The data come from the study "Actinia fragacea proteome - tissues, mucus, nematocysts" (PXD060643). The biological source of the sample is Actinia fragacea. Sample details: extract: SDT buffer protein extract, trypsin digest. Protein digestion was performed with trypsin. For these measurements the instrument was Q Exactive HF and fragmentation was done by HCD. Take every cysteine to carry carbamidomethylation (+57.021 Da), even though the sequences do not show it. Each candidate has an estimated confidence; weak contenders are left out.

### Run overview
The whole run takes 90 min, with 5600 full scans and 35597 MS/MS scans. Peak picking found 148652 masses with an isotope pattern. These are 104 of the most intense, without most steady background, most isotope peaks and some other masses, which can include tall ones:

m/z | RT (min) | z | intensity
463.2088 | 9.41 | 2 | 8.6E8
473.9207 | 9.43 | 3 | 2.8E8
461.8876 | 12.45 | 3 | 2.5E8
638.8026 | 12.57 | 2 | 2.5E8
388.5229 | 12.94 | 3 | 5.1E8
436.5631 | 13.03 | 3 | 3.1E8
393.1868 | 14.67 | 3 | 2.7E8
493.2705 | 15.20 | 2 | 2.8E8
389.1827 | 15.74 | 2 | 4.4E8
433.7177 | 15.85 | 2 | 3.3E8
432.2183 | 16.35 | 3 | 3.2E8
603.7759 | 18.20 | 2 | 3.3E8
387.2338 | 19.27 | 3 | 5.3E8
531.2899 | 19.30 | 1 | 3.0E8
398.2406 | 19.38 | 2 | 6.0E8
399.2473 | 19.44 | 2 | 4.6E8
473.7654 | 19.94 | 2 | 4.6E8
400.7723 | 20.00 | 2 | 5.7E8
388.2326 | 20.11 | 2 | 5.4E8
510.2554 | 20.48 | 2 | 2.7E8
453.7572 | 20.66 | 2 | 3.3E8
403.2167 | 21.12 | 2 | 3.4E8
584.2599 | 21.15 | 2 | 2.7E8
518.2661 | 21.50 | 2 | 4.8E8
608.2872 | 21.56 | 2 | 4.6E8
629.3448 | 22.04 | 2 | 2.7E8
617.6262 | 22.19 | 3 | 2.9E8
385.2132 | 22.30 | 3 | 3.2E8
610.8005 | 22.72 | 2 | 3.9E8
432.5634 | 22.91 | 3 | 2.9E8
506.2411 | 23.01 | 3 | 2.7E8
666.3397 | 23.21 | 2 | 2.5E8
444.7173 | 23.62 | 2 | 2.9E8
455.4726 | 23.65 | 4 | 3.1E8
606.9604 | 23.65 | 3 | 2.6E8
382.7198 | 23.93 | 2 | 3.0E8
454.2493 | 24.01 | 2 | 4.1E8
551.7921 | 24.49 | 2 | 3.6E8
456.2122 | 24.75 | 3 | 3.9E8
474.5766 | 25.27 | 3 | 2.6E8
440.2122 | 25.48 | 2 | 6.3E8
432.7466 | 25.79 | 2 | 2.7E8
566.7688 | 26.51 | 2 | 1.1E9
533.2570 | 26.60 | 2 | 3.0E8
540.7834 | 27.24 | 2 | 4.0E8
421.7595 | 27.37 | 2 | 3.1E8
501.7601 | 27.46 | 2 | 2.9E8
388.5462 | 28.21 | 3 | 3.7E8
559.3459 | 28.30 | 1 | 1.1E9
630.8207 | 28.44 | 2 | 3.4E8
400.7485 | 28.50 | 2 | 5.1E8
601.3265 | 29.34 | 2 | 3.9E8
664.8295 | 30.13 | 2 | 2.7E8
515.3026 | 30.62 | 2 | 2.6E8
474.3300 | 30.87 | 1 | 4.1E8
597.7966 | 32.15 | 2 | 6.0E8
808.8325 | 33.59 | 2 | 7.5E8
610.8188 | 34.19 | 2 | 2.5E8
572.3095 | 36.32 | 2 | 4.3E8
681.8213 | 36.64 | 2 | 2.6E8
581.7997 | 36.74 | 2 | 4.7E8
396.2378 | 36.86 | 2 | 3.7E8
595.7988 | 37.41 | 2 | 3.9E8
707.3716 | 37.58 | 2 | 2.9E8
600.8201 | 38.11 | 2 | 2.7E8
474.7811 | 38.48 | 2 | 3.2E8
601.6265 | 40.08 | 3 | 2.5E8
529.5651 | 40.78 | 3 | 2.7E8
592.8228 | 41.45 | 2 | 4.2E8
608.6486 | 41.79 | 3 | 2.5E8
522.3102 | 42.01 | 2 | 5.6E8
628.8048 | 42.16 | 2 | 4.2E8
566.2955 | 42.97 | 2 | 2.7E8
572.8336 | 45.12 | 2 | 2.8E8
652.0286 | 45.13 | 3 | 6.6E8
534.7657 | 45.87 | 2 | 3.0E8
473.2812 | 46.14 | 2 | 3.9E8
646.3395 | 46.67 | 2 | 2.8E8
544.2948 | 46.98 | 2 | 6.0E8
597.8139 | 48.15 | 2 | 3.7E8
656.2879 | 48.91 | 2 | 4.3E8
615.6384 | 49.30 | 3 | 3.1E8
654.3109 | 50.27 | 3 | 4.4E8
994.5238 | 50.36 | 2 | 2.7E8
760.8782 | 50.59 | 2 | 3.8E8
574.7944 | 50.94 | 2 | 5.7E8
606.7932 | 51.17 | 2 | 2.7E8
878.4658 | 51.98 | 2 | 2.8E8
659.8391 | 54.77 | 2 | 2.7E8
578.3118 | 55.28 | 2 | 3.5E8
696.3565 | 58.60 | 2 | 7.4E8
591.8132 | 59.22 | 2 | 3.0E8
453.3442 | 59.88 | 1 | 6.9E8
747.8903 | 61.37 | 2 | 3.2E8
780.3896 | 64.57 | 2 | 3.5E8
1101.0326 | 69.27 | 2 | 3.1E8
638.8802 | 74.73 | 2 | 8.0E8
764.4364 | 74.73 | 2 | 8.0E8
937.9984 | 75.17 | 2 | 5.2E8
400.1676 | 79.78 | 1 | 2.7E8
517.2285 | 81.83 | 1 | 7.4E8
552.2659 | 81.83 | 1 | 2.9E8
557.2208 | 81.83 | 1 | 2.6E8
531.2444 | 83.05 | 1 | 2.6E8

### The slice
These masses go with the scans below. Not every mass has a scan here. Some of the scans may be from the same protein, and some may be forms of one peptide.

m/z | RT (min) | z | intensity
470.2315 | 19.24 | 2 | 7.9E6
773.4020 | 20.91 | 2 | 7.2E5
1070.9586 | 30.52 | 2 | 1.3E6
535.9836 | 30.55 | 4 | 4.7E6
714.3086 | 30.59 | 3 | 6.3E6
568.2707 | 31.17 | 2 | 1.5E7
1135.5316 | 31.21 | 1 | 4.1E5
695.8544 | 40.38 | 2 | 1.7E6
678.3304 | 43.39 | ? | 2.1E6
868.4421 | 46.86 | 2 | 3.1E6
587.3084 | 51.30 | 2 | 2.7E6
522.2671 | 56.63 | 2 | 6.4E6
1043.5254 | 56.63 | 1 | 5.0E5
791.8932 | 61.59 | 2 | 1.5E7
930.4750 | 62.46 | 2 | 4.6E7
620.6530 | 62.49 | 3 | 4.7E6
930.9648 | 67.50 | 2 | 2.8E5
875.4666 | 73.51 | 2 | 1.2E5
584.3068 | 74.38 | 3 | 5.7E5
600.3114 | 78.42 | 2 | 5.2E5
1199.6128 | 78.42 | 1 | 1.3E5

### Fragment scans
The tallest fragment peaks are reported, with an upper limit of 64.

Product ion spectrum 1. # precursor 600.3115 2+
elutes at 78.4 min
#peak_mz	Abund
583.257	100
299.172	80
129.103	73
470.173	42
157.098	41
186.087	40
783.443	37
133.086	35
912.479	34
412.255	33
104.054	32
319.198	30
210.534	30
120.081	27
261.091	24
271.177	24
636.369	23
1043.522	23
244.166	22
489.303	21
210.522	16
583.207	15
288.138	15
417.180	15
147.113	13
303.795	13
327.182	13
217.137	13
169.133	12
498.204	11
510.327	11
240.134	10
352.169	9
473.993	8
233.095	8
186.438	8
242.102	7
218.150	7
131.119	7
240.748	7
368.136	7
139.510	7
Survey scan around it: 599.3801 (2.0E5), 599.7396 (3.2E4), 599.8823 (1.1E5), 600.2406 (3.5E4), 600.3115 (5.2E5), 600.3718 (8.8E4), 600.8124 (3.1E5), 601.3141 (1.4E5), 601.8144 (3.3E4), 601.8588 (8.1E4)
Identified fragments:
147.113  y1
218.150  y2
319.198  y3
489.303  y5
636.369  y6
783.443  y7
912.479  y8
1043.522  y9
157.098  b1
288.138  b2
417.180  b3
129.103  a1
352.169  internal-FFG
104.054  Imm-M
120.081  Imm-F
Best candidate: [Carbamyl]-IMEFFGITAK (confidence 90%)
From: Protein disulfide-isomerase (LOC116295368, A0A6P8I2E5, Actinia tenebrosa)

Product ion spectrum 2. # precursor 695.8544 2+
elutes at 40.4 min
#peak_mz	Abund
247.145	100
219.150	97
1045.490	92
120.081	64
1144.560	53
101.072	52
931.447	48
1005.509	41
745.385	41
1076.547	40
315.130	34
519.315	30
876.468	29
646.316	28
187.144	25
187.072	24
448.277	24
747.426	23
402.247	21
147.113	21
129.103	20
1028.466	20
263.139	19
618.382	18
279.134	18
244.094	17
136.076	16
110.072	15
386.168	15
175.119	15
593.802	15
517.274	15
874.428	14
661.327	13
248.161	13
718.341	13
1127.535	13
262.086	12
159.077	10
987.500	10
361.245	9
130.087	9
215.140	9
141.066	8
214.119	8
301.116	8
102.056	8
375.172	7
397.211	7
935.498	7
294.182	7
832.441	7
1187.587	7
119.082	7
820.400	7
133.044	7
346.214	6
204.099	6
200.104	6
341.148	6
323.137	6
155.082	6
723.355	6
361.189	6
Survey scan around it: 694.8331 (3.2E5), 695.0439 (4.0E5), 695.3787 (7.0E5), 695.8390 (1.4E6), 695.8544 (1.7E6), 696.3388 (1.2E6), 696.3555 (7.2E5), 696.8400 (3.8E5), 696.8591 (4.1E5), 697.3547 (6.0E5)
Identified fragments:
175.119  y1
402.247  y3
931.447  y8
1045.490  y9
1144.560  y10
247.145  b2
346.214  b3
517.274  b5
646.316  b6
745.385  b7
874.428  b8
1028.466  y9-NH3
1127.535  y10-NH3
219.150  a2
159.077  internal-GE-CO
187.072  internal-GE
214.119  internal-VN
301.116  internal-NGE
361.189  internal-FVN
102.056  Imm-E
120.081  Imm-F
Best candidate: VFVNGEVEDNLR (confidence 99%)
From: Protein disulfide-isomerase (LOC116295368, A0A6P8I2E5, Actinia tenebrosa)

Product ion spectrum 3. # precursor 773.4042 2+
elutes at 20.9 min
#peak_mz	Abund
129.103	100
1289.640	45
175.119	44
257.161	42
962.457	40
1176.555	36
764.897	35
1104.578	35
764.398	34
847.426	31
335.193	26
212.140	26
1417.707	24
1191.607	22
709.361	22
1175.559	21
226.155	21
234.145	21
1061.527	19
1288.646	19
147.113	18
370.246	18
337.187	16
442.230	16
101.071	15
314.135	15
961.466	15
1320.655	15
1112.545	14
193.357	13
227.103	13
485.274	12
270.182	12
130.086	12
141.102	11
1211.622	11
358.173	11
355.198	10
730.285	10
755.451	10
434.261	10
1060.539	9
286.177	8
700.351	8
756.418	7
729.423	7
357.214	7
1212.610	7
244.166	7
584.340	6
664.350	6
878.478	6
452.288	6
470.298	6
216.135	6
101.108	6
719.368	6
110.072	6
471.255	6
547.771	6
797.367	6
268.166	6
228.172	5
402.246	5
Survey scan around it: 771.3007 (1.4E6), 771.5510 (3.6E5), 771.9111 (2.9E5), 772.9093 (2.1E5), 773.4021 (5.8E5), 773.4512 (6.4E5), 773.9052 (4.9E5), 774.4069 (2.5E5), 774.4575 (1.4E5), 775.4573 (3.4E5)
Identified fragments:
147.113  y1
234.145  y2
335.193  y3
434.261  y4
664.350  y6
878.478  y8
1104.578  y10
1191.607  y11
1320.655  y12
1417.707  y13
709.361  y13^2
226.155  b2
355.198  b3
442.230  b4
1112.545  b10
1211.622  b11
700.351  b13^2
129.103  y1-H2O
130.086  y1-NH3
216.135  y2-H2O
337.187  b3-H2O
547.771  b10-H2O^2
101.108  a1
764.398  prec-H2O^2
764.897  prec-NH3^2
314.135  internal-PES
Best candidate: KPESPEITTEVTSK (confidence 99%)
From: Protein disulfide-isomerase (LOC116295368, A0A6P8I2E5, Actinia tenebrosa)

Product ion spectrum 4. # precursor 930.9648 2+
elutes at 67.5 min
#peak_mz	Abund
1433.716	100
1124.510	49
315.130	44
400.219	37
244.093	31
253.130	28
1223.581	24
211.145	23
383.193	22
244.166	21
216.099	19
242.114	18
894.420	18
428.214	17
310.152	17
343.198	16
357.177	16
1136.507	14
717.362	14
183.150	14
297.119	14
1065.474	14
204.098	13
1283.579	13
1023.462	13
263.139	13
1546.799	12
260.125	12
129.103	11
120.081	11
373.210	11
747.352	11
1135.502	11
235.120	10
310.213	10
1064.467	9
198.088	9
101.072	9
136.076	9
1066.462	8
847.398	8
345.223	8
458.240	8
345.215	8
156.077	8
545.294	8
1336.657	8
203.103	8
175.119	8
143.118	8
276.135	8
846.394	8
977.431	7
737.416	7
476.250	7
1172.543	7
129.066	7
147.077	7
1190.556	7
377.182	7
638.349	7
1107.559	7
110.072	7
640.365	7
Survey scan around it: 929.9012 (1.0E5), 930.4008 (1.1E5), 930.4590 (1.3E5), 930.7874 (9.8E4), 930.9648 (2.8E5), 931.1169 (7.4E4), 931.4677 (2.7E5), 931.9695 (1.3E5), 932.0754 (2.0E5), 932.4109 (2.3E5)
Identified fragments:
244.166  y2
545.294  y5
747.352  y7
894.420  y8
1023.462  y9
1124.510  y10
1223.581  y11
1336.657  y12
1433.716  y13
717.362  y13^2
1546.799  y14
315.130  b3
428.214  b4
638.349  b6
737.416  b7
129.103  y1-H2O
297.119  b3-H2O
400.219  a4
310.213  internal-PLV
357.177  internal-N[Deamidated]QL
101.072  Imm-Q
120.081  Imm-F
Best candidate: AN[Deamidated]QLPLVTEFSDETAPK (confidence 90%); or ANQ[Deamidated]LPLVTEFSDETAPK (confidence 5%)
These differ only in where the modification sits.
From: Protein disulfide-isomerase (LOC116295368, A0A6P8I2E5, Actinia tenebrosa)

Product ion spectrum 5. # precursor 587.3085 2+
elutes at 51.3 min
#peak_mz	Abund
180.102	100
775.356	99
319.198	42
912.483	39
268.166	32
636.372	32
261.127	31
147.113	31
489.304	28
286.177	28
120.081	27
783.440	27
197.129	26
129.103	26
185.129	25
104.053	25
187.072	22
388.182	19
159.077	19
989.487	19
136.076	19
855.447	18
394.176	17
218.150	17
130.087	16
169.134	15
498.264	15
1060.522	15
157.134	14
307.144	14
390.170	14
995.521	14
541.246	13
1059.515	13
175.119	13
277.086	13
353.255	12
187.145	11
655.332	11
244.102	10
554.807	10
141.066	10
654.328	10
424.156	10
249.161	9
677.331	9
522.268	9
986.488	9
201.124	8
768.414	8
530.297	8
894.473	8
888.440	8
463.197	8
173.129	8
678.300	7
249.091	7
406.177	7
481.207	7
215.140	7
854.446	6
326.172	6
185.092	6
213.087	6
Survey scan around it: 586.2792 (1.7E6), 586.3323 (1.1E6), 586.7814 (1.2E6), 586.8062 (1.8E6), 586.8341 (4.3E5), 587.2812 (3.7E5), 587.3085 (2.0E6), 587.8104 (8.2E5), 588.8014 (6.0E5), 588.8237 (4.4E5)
Identified fragments:
147.113  y1
218.150  y2
319.198  y3
489.304  y5
636.372  y6
783.440  y7
912.483  y8
1059.515  y9
261.127  b2
390.170  b3
129.103  y1-H2O
130.087  y1-NH3
201.124  y2-NH3
894.473  y8-H2O
995.521  y9-CH4SO
197.129  b2-CH4SO
326.172  b3-CH4SO
677.331  b6-CH4SO
554.807  prec-CH4SO^2
268.166  internal-ITA-H2O
286.177  internal-ITA
424.156  internal-M[Oxidation]EF
481.207  internal-EFFG
104.053  Imm-M
120.081  Imm-F
1060.522  y9 isotope
Best candidate: IM[Oxidation]EFFGITAK as its M+1 isotope (confidence 99%)
From: Protein disulfide-isomerase (LOC116295368, A0A6P8I2E5, Actinia tenebrosa)

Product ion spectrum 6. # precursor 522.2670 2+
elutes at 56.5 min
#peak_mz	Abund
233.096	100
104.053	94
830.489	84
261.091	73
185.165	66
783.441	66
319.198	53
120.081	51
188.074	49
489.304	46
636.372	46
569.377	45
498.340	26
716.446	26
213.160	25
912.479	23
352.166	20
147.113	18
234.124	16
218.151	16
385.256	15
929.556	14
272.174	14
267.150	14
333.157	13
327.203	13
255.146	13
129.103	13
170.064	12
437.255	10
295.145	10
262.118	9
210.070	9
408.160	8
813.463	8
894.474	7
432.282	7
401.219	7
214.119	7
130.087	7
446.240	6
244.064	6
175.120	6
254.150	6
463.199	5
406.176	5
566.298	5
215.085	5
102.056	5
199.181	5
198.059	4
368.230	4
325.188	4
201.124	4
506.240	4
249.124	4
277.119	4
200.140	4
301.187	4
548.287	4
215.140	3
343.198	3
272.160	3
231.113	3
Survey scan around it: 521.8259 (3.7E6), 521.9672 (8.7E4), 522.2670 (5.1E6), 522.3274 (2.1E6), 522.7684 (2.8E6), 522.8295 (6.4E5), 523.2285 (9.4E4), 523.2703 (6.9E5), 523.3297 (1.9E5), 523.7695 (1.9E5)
Against scan 1, this peptide measures about 156.09 Da lighter. The peaks in common include scan 1's y1, y2, y3, y5, y6, y7 and y8. Moved by the same mass: that scan's b3 to 261.091 (b2 here).
Identified fragments:
147.113  y1
218.151  y2
319.198  y3
432.282  y4
489.304  y5
636.372  y6
783.441  y7
912.479  y8
261.091  b2
408.160  b3
129.103  y1-H2O
130.087  y1-NH3
200.140  y2-H2O
201.124  y2-NH3
301.187  y3-H2O
894.474  y8-H2O
233.096  a2
215.140  internal-IT
249.124  internal-EF-CO
254.150  internal-GIT-H2O
267.150  internal-FF-CO
272.160  internal-GIT
277.119  internal-EF
295.145  internal-FF
343.198  internal-GITA
352.166  internal-FFG
102.056  Imm-E
104.053  Imm-M
120.081  Imm-F
Best candidate: MEFFGITAK (confidence 99%)
From: Protein disulfide-isomerase (LOC116295368, A0A6P8I2E5, Actinia tenebrosa)

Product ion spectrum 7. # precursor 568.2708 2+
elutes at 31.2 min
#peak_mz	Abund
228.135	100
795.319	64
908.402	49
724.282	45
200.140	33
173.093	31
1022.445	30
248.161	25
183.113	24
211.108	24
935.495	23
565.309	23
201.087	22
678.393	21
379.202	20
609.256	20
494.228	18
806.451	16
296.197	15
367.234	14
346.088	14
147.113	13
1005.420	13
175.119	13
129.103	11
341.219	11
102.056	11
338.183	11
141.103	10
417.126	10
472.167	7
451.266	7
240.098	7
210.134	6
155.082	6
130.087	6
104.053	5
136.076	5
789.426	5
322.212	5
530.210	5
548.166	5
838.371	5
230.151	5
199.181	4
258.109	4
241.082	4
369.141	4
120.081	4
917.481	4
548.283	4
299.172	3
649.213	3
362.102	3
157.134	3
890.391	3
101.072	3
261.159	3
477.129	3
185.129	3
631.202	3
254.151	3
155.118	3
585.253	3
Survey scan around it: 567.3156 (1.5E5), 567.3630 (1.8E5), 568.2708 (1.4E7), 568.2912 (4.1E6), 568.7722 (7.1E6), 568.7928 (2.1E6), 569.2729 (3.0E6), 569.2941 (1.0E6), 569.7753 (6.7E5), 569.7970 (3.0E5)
Identified fragments:
147.113  y1
248.161  y2
379.202  y3
494.228  y4
609.256  y5
724.282  y6
795.319  y7
908.402  y8
1022.445  y9
228.135  b2
341.219  b3
129.103  y1-H2O
130.087  y1-NH3
230.151  y2-H2O
890.391  y8-H2O
1005.420  y9-NH3
211.108  b2-NH3
200.140  a2
157.134  internal-LA-CO
185.129  internal-LA
299.172  internal-NLA
346.088  internal-DDD
362.102  internal-DDM
417.126  internal-ADDD
477.129  internal-DDDM
104.053  Imm-M
Best candidate: INLADDDMTK (confidence 99%)
From: Protein disulfide-isomerase (LOC116295368, A0A6P8I2E5, Actinia tenebrosa)

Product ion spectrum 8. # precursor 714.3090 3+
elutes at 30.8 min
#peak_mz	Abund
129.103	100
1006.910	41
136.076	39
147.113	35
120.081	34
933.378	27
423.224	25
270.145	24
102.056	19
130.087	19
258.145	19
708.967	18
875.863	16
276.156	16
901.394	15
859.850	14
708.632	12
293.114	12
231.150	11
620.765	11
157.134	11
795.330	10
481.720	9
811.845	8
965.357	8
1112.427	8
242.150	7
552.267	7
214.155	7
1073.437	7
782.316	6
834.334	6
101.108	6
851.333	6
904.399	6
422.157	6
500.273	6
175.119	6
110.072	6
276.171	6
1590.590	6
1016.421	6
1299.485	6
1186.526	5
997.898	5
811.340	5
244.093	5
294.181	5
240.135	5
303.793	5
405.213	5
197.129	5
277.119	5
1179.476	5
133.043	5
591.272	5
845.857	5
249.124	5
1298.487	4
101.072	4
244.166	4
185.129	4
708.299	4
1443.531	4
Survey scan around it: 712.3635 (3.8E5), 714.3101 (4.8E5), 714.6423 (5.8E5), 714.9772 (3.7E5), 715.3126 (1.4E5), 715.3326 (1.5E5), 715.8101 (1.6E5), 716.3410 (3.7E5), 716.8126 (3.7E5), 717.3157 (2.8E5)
Identified fragments:
147.113  y1
276.156  y2
423.224  y3
552.267  y4
901.394  y7
1016.421  y8
1179.476  y9
811.340  y13^2
875.863  y14^2
1006.910  y16^2
276.171  b2
481.720  b8^2
620.765  b10^2
795.330  b13^2
859.850  b14^2
933.378  b15^2
997.898  b16^2
129.103  y1-H2O
130.087  y1-NH3
258.145  y2-H2O
405.213  y3-H2O
851.333  b14-NH3^2
101.108  a1
708.299  prec-H2O^3
708.632  prec-NH3^3
249.124  internal-EF-CO
277.119  internal-EF
293.114  internal-EY
422.157  internal-EYE
102.056  Imm-E
120.081  Imm-F
136.076  Imm-Y
708.967  prec-NH3^3 isotope
811.845  y13^2 isotope
Best candidate: KFDEGRNDYDGEYEFEK (confidence 99%)
From: Protein disulfide-isomerase (LOC116295368, A0A6P8I2E5, Actinia tenebrosa)

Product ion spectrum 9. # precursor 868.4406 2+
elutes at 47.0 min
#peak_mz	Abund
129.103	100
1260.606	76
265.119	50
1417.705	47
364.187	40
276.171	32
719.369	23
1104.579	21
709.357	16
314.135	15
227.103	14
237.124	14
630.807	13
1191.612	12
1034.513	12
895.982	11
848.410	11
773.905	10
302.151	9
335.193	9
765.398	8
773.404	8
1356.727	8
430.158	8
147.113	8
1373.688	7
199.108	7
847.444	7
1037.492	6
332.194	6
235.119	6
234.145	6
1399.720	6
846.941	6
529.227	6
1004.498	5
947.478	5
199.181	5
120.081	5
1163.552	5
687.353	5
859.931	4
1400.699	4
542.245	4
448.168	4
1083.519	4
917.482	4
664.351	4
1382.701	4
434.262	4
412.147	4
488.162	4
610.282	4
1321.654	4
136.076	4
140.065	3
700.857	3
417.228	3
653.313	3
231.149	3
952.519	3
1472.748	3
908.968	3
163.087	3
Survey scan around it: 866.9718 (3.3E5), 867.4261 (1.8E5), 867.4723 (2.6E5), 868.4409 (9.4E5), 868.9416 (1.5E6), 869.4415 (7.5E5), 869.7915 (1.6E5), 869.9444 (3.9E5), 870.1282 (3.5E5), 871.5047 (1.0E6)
Compared with scan 3, the neutral mass is about 190.07 Da heavier. Shared peaks include that scan's y2, y3, y4, y6, y10, y11, y13 and y13^2.
Identified fragments:
147.113  y1
234.145  y2
335.193  y3
434.262  y4
664.351  y6
765.398  y7
1104.579  y10
1191.612  y11
1417.705  y13
709.357  y13^2
773.404  y14^2
129.103  y1-H2O
302.151  b2-NH3
163.087  a1
859.931  prec-NH3^2
314.135  internal-PES
653.313  internal-PESPEI
120.081  Imm-F
773.905  y14^2 isotope
Best candidate: [Carbamyl]-FKPESPEITTEVTSK (confidence 85%)
From: Protein disulfide-isomerase (LOC116295368, A0A6P8I2E5, Actinia tenebrosa)

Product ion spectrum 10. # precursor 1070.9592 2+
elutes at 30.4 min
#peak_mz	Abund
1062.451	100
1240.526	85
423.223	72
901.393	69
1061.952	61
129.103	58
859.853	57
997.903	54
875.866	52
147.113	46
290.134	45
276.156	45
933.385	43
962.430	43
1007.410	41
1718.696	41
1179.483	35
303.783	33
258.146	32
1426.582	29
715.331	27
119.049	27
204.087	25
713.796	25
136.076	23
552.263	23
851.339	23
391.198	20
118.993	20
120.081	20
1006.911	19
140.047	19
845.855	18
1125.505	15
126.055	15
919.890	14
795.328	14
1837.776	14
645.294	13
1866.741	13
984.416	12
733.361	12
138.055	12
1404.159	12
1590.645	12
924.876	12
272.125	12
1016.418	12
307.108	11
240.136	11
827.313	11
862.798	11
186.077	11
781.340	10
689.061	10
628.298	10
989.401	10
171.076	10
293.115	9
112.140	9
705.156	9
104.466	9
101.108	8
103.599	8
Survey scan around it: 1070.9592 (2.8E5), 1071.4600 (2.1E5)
The same neutral mass as scan 8, at another charge and at about the same time. Shared peaks include scan 8's y2, y3, y4, y7, y8, y9, y14^2 and y16^2.
Identified fragments:
147.113  y1
276.156  y2
423.223  y3
552.263  y4
715.331  y5
901.393  y7
1016.418  y8
1179.483  y9
875.866  y14^2
1006.911  y16^2
391.198  b3
733.361  b6
962.430  b8
1125.505  b9
1240.526  b10
1426.582  b12
713.796  b12^2
795.328  b13^2
1718.696  b14
859.853  b14^2
933.385  b15^2
997.903  b16^2
129.103  y1-H2O
258.146  y2-H2O
851.339  b14-NH3^2
924.876  b15-NH3^2
989.401  b16-NH3^2
101.108  a1
1061.952  prec-H2O^2
1062.451  prec-NH3^2
293.115  internal-EY
120.081  Imm-F
136.076  Imm-Y
1007.410  y16^2 isotope
Best candidate: KFDEGRNDYDGEYEFEK (confidence 99%)
From: Protein disulfide-isomerase (LOC116295368, A0A6P8I2E5, Actinia tenebrosa)

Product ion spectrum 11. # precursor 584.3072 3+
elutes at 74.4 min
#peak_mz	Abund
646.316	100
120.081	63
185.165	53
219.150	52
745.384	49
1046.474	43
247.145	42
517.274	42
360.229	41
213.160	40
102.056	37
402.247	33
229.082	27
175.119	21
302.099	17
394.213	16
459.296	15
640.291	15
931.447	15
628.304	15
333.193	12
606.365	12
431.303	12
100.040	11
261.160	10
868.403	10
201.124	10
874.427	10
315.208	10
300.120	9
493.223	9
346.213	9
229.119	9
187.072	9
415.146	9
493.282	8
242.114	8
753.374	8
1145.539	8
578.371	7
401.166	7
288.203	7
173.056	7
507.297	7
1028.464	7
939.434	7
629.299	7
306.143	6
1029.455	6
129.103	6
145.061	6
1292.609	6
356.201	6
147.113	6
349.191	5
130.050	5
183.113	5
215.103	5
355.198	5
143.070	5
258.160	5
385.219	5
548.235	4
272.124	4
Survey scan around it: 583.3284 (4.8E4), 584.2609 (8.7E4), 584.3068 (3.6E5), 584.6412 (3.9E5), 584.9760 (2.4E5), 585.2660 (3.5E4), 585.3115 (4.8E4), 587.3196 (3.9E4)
Against scan 2, this peptide measures about 360.21 Da heavier. Recurring here: scan 2's y1, y3 and y8.
Identified fragments:
175.119  y1
288.203  y2
402.247  y3
517.274  y4
646.316  y5
745.384  y6
874.427  y7
931.447  y8
1046.474  y9
1145.539  y10
1292.609  y11
213.160  b2
360.229  b3
459.296  b4
606.365  b5
385.219  y3-NH3
628.304  y5-H2O
1028.464  y9-H2O
1029.455  y9-NH3
185.165  a2
431.303  a4
578.371  a5
145.061  internal-N[Deamidated]G-CO
173.056  internal-N[Deamidated]G
187.072  internal-GE
201.124  internal-EV-CO
215.103  internal-VN[Deamidated]
219.150  internal-FV-CO
229.119  internal-EV
247.145  internal-FV
261.160  internal-LF
272.124  internal-VN[Deamidated]G
302.099  internal-N[Deamidated]GE
346.213  internal-VFV
394.213  internal-FVF
401.166  internal-VN[Deamidated]GE
493.282  internal-FVFV
507.297  internal-LFVF
102.056  Imm-E
120.081  Imm-F
Best candidate: VLFVFVN[Deamidated]GEVEDNLR (confidence 99%)
From: Protein disulfide-isomerase (LOC116295368, A0A6P8I2E5, Actinia tenebrosa)

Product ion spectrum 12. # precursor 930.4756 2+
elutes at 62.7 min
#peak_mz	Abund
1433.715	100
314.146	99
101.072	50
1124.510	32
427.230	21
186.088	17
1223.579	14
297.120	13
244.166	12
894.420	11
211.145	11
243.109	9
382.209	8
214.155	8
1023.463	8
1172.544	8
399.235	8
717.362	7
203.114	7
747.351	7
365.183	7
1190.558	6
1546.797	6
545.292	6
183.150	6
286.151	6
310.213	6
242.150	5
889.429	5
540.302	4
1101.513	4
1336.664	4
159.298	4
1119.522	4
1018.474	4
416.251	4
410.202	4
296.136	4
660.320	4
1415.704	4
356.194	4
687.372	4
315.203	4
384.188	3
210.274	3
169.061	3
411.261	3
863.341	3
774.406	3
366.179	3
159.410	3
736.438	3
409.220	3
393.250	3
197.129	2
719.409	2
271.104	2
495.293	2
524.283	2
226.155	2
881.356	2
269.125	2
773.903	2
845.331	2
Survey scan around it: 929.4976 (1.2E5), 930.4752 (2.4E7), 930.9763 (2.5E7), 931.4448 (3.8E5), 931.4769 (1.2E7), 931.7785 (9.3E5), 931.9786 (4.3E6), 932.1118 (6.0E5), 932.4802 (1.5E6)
Compared with scan 4, the neutral mass is about 0.98 Da lighter. Shared peaks include scan 4's y8, y9, y10, y11, y12, y13, y13^2 and y14. Shifted by that mass: scan 4's b3 to 314.146, b4 to 427.230, b7 to 736.438.
Identified fragments:
244.166  y2
315.203  y3
416.251  y4
545.292  y5
660.320  y6
747.351  y7
894.420  y8
1023.463  y9
1124.510  y10
1223.579  y11
1336.664  y12
1433.715  y13
717.362  y13^2
1546.797  y14
773.903  y14^2
186.088  b2
314.146  b3
427.230  b4
524.283  b5
736.438  b7
226.155  y2-H2O
1415.704  y13-H2O
169.061  b2-NH3
296.136  b3-H2O
297.120  b3-NH3
409.220  b4-H2O
410.202  b4-NH3
719.409  b7-NH3
286.151  a3
399.235  a4
183.150  internal-LP-CO
211.145  internal-LP
214.155  internal-QL-CO
242.150  internal-QL
243.109  internal-NQ
310.213  internal-PLV
356.194  internal-NQL
411.261  internal-PLVT
540.302  internal-PLVTE
687.372  internal-PLVTEF
101.072  Imm-Q
774.406  y14^2 isotope
Best candidate: ANQLPLVTEFSDETAPK (confidence 99%)
From: Protein disulfide-isomerase (LOC116295368, A0A6P8I2E5, Actinia tenebrosa)

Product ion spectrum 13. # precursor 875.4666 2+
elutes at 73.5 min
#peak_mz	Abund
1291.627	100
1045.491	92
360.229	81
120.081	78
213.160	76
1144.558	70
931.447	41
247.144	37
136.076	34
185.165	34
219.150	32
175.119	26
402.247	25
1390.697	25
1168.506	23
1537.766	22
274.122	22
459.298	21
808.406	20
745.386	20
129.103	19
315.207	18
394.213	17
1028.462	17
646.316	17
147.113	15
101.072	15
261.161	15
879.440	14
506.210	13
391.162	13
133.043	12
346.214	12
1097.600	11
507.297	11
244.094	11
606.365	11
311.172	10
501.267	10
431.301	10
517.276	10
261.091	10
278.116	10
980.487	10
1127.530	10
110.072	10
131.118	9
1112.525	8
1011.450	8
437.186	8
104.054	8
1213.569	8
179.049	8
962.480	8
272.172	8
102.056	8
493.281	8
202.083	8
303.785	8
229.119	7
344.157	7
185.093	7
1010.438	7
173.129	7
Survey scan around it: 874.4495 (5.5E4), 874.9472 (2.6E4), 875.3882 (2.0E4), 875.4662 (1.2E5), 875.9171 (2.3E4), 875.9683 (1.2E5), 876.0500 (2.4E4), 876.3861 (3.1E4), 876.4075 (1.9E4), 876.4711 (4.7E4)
Compared with scan 11, this peptide measures about 0.98 Da lighter. Shared peaks include scan 11's b4, b5, y1, y3, y4, y5, y6 and y8. Moved by the same mass: scan 11's y9 to 1045.491, y10 to 1144.558, y11 to 1291.627.
Identified fragments:
175.119  y1
402.247  y3
517.276  y4
646.316  y5
745.386  y6
931.447  y8
1045.491  y9
1144.558  y10
1291.627  y11
1390.697  y12
1537.766  y13
213.160  b2
360.229  b3
459.298  b4
606.365  b5
1028.462  y9-NH3
1127.530  y10-NH3
185.165  a2
431.301  a4
219.150  internal-FV-CO
229.119  internal-EV
247.144  internal-FV
261.161  internal-LF
346.214  internal-VFV
394.213  internal-FVF
493.281  internal-FVFV
507.297  internal-LFVF
102.056  Imm-E
120.081  Imm-F
Best candidate: VLFVFVNGEVEDNLR (confidence 99%)
From: Protein disulfide-isomerase (LOC116295368, A0A6P8I2E5, Actinia tenebrosa)

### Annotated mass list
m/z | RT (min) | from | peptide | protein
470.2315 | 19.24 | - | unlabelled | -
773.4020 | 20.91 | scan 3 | KPESPEITTEVTSK | Protein disulfide-isomerase (A0A6P8I2E5)
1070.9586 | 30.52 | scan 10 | KFDEGRNDYDGEYEFEK | Protein disulfide-isomerase (A0A6P8I2E5)
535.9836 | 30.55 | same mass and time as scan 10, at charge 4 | KFDEGRNDYDGEYEFEK | Protein disulfide-isomerase (A0A6P8I2E5)
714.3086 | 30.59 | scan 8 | KFDEGRNDYDGEYEFEK | Protein disulfide-isomerase (A0A6P8I2E5)
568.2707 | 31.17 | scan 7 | INLADDDMTK | Protein disulfide-isomerase (A0A6P8I2E5)
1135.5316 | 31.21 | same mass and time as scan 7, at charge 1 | INLADDDMTK | Protein disulfide-isomerase (A0A6P8I2E5)
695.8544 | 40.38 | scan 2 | VFVNGEVEDNLR | Protein disulfide-isomerase (A0A6P8I2E5)
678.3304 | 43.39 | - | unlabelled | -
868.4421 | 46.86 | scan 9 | [Carbamyl]-FKPESPEITTEVTSK | Protein disulfide-isomerase (A0A6P8I2E5)
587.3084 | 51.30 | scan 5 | IM[Oxidation]EFFGITAK as its M+1 isotope | Protein disulfide-isomerase (A0A6P8I2E5)
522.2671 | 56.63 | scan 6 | MEFFGITAK | Protein disulfide-isomerase (A0A6P8I2E5)
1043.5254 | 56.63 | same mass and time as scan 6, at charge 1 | MEFFGITAK | Protein disulfide-isomerase (A0A6P8I2E5)
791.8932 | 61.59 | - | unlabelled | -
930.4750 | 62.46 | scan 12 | ANQLPLVTEFSDETAPK | Protein disulfide-isomerase (A0A6P8I2E5)
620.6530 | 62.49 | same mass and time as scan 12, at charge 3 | ANQLPLVTEFSDETAPK | Protein disulfide-isomerase (A0A6P8I2E5)
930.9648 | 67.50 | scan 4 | AN[Deamidated]QLPLVTEFSDETAPK (site uncertain) | Protein disulfide-isomerase (A0A6P8I2E5)
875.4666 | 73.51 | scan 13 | VLFVFVNGEVEDNLR | Protein disulfide-isomerase (A0A6P8I2E5)
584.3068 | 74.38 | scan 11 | VLFVFVN[Deamidated]GEVEDNLR | Protein disulfide-isomerase (A0A6P8I2E5)
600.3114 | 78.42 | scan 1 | [Carbamyl]-IMEFFGITAK | Protein disulfide-isomerase (A0A6P8I2E5)
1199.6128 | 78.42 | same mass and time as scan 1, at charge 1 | [Carbamyl]-IMEFFGITAK | Protein disulfide-isomerase (A0A6P8I2E5)

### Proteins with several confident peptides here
- Scans 1, 2, 3, 4, 5, 6, 7, 8, 9, 10, 11, 12 and 13: 9 peptides of Protein disulfide-isomerase (LOC116295368, A0A6P8I2E5, Actinia tenebrosa). These scans cover residues 204-220, 227-243, 282-306 and 314-338 of its 517 residues.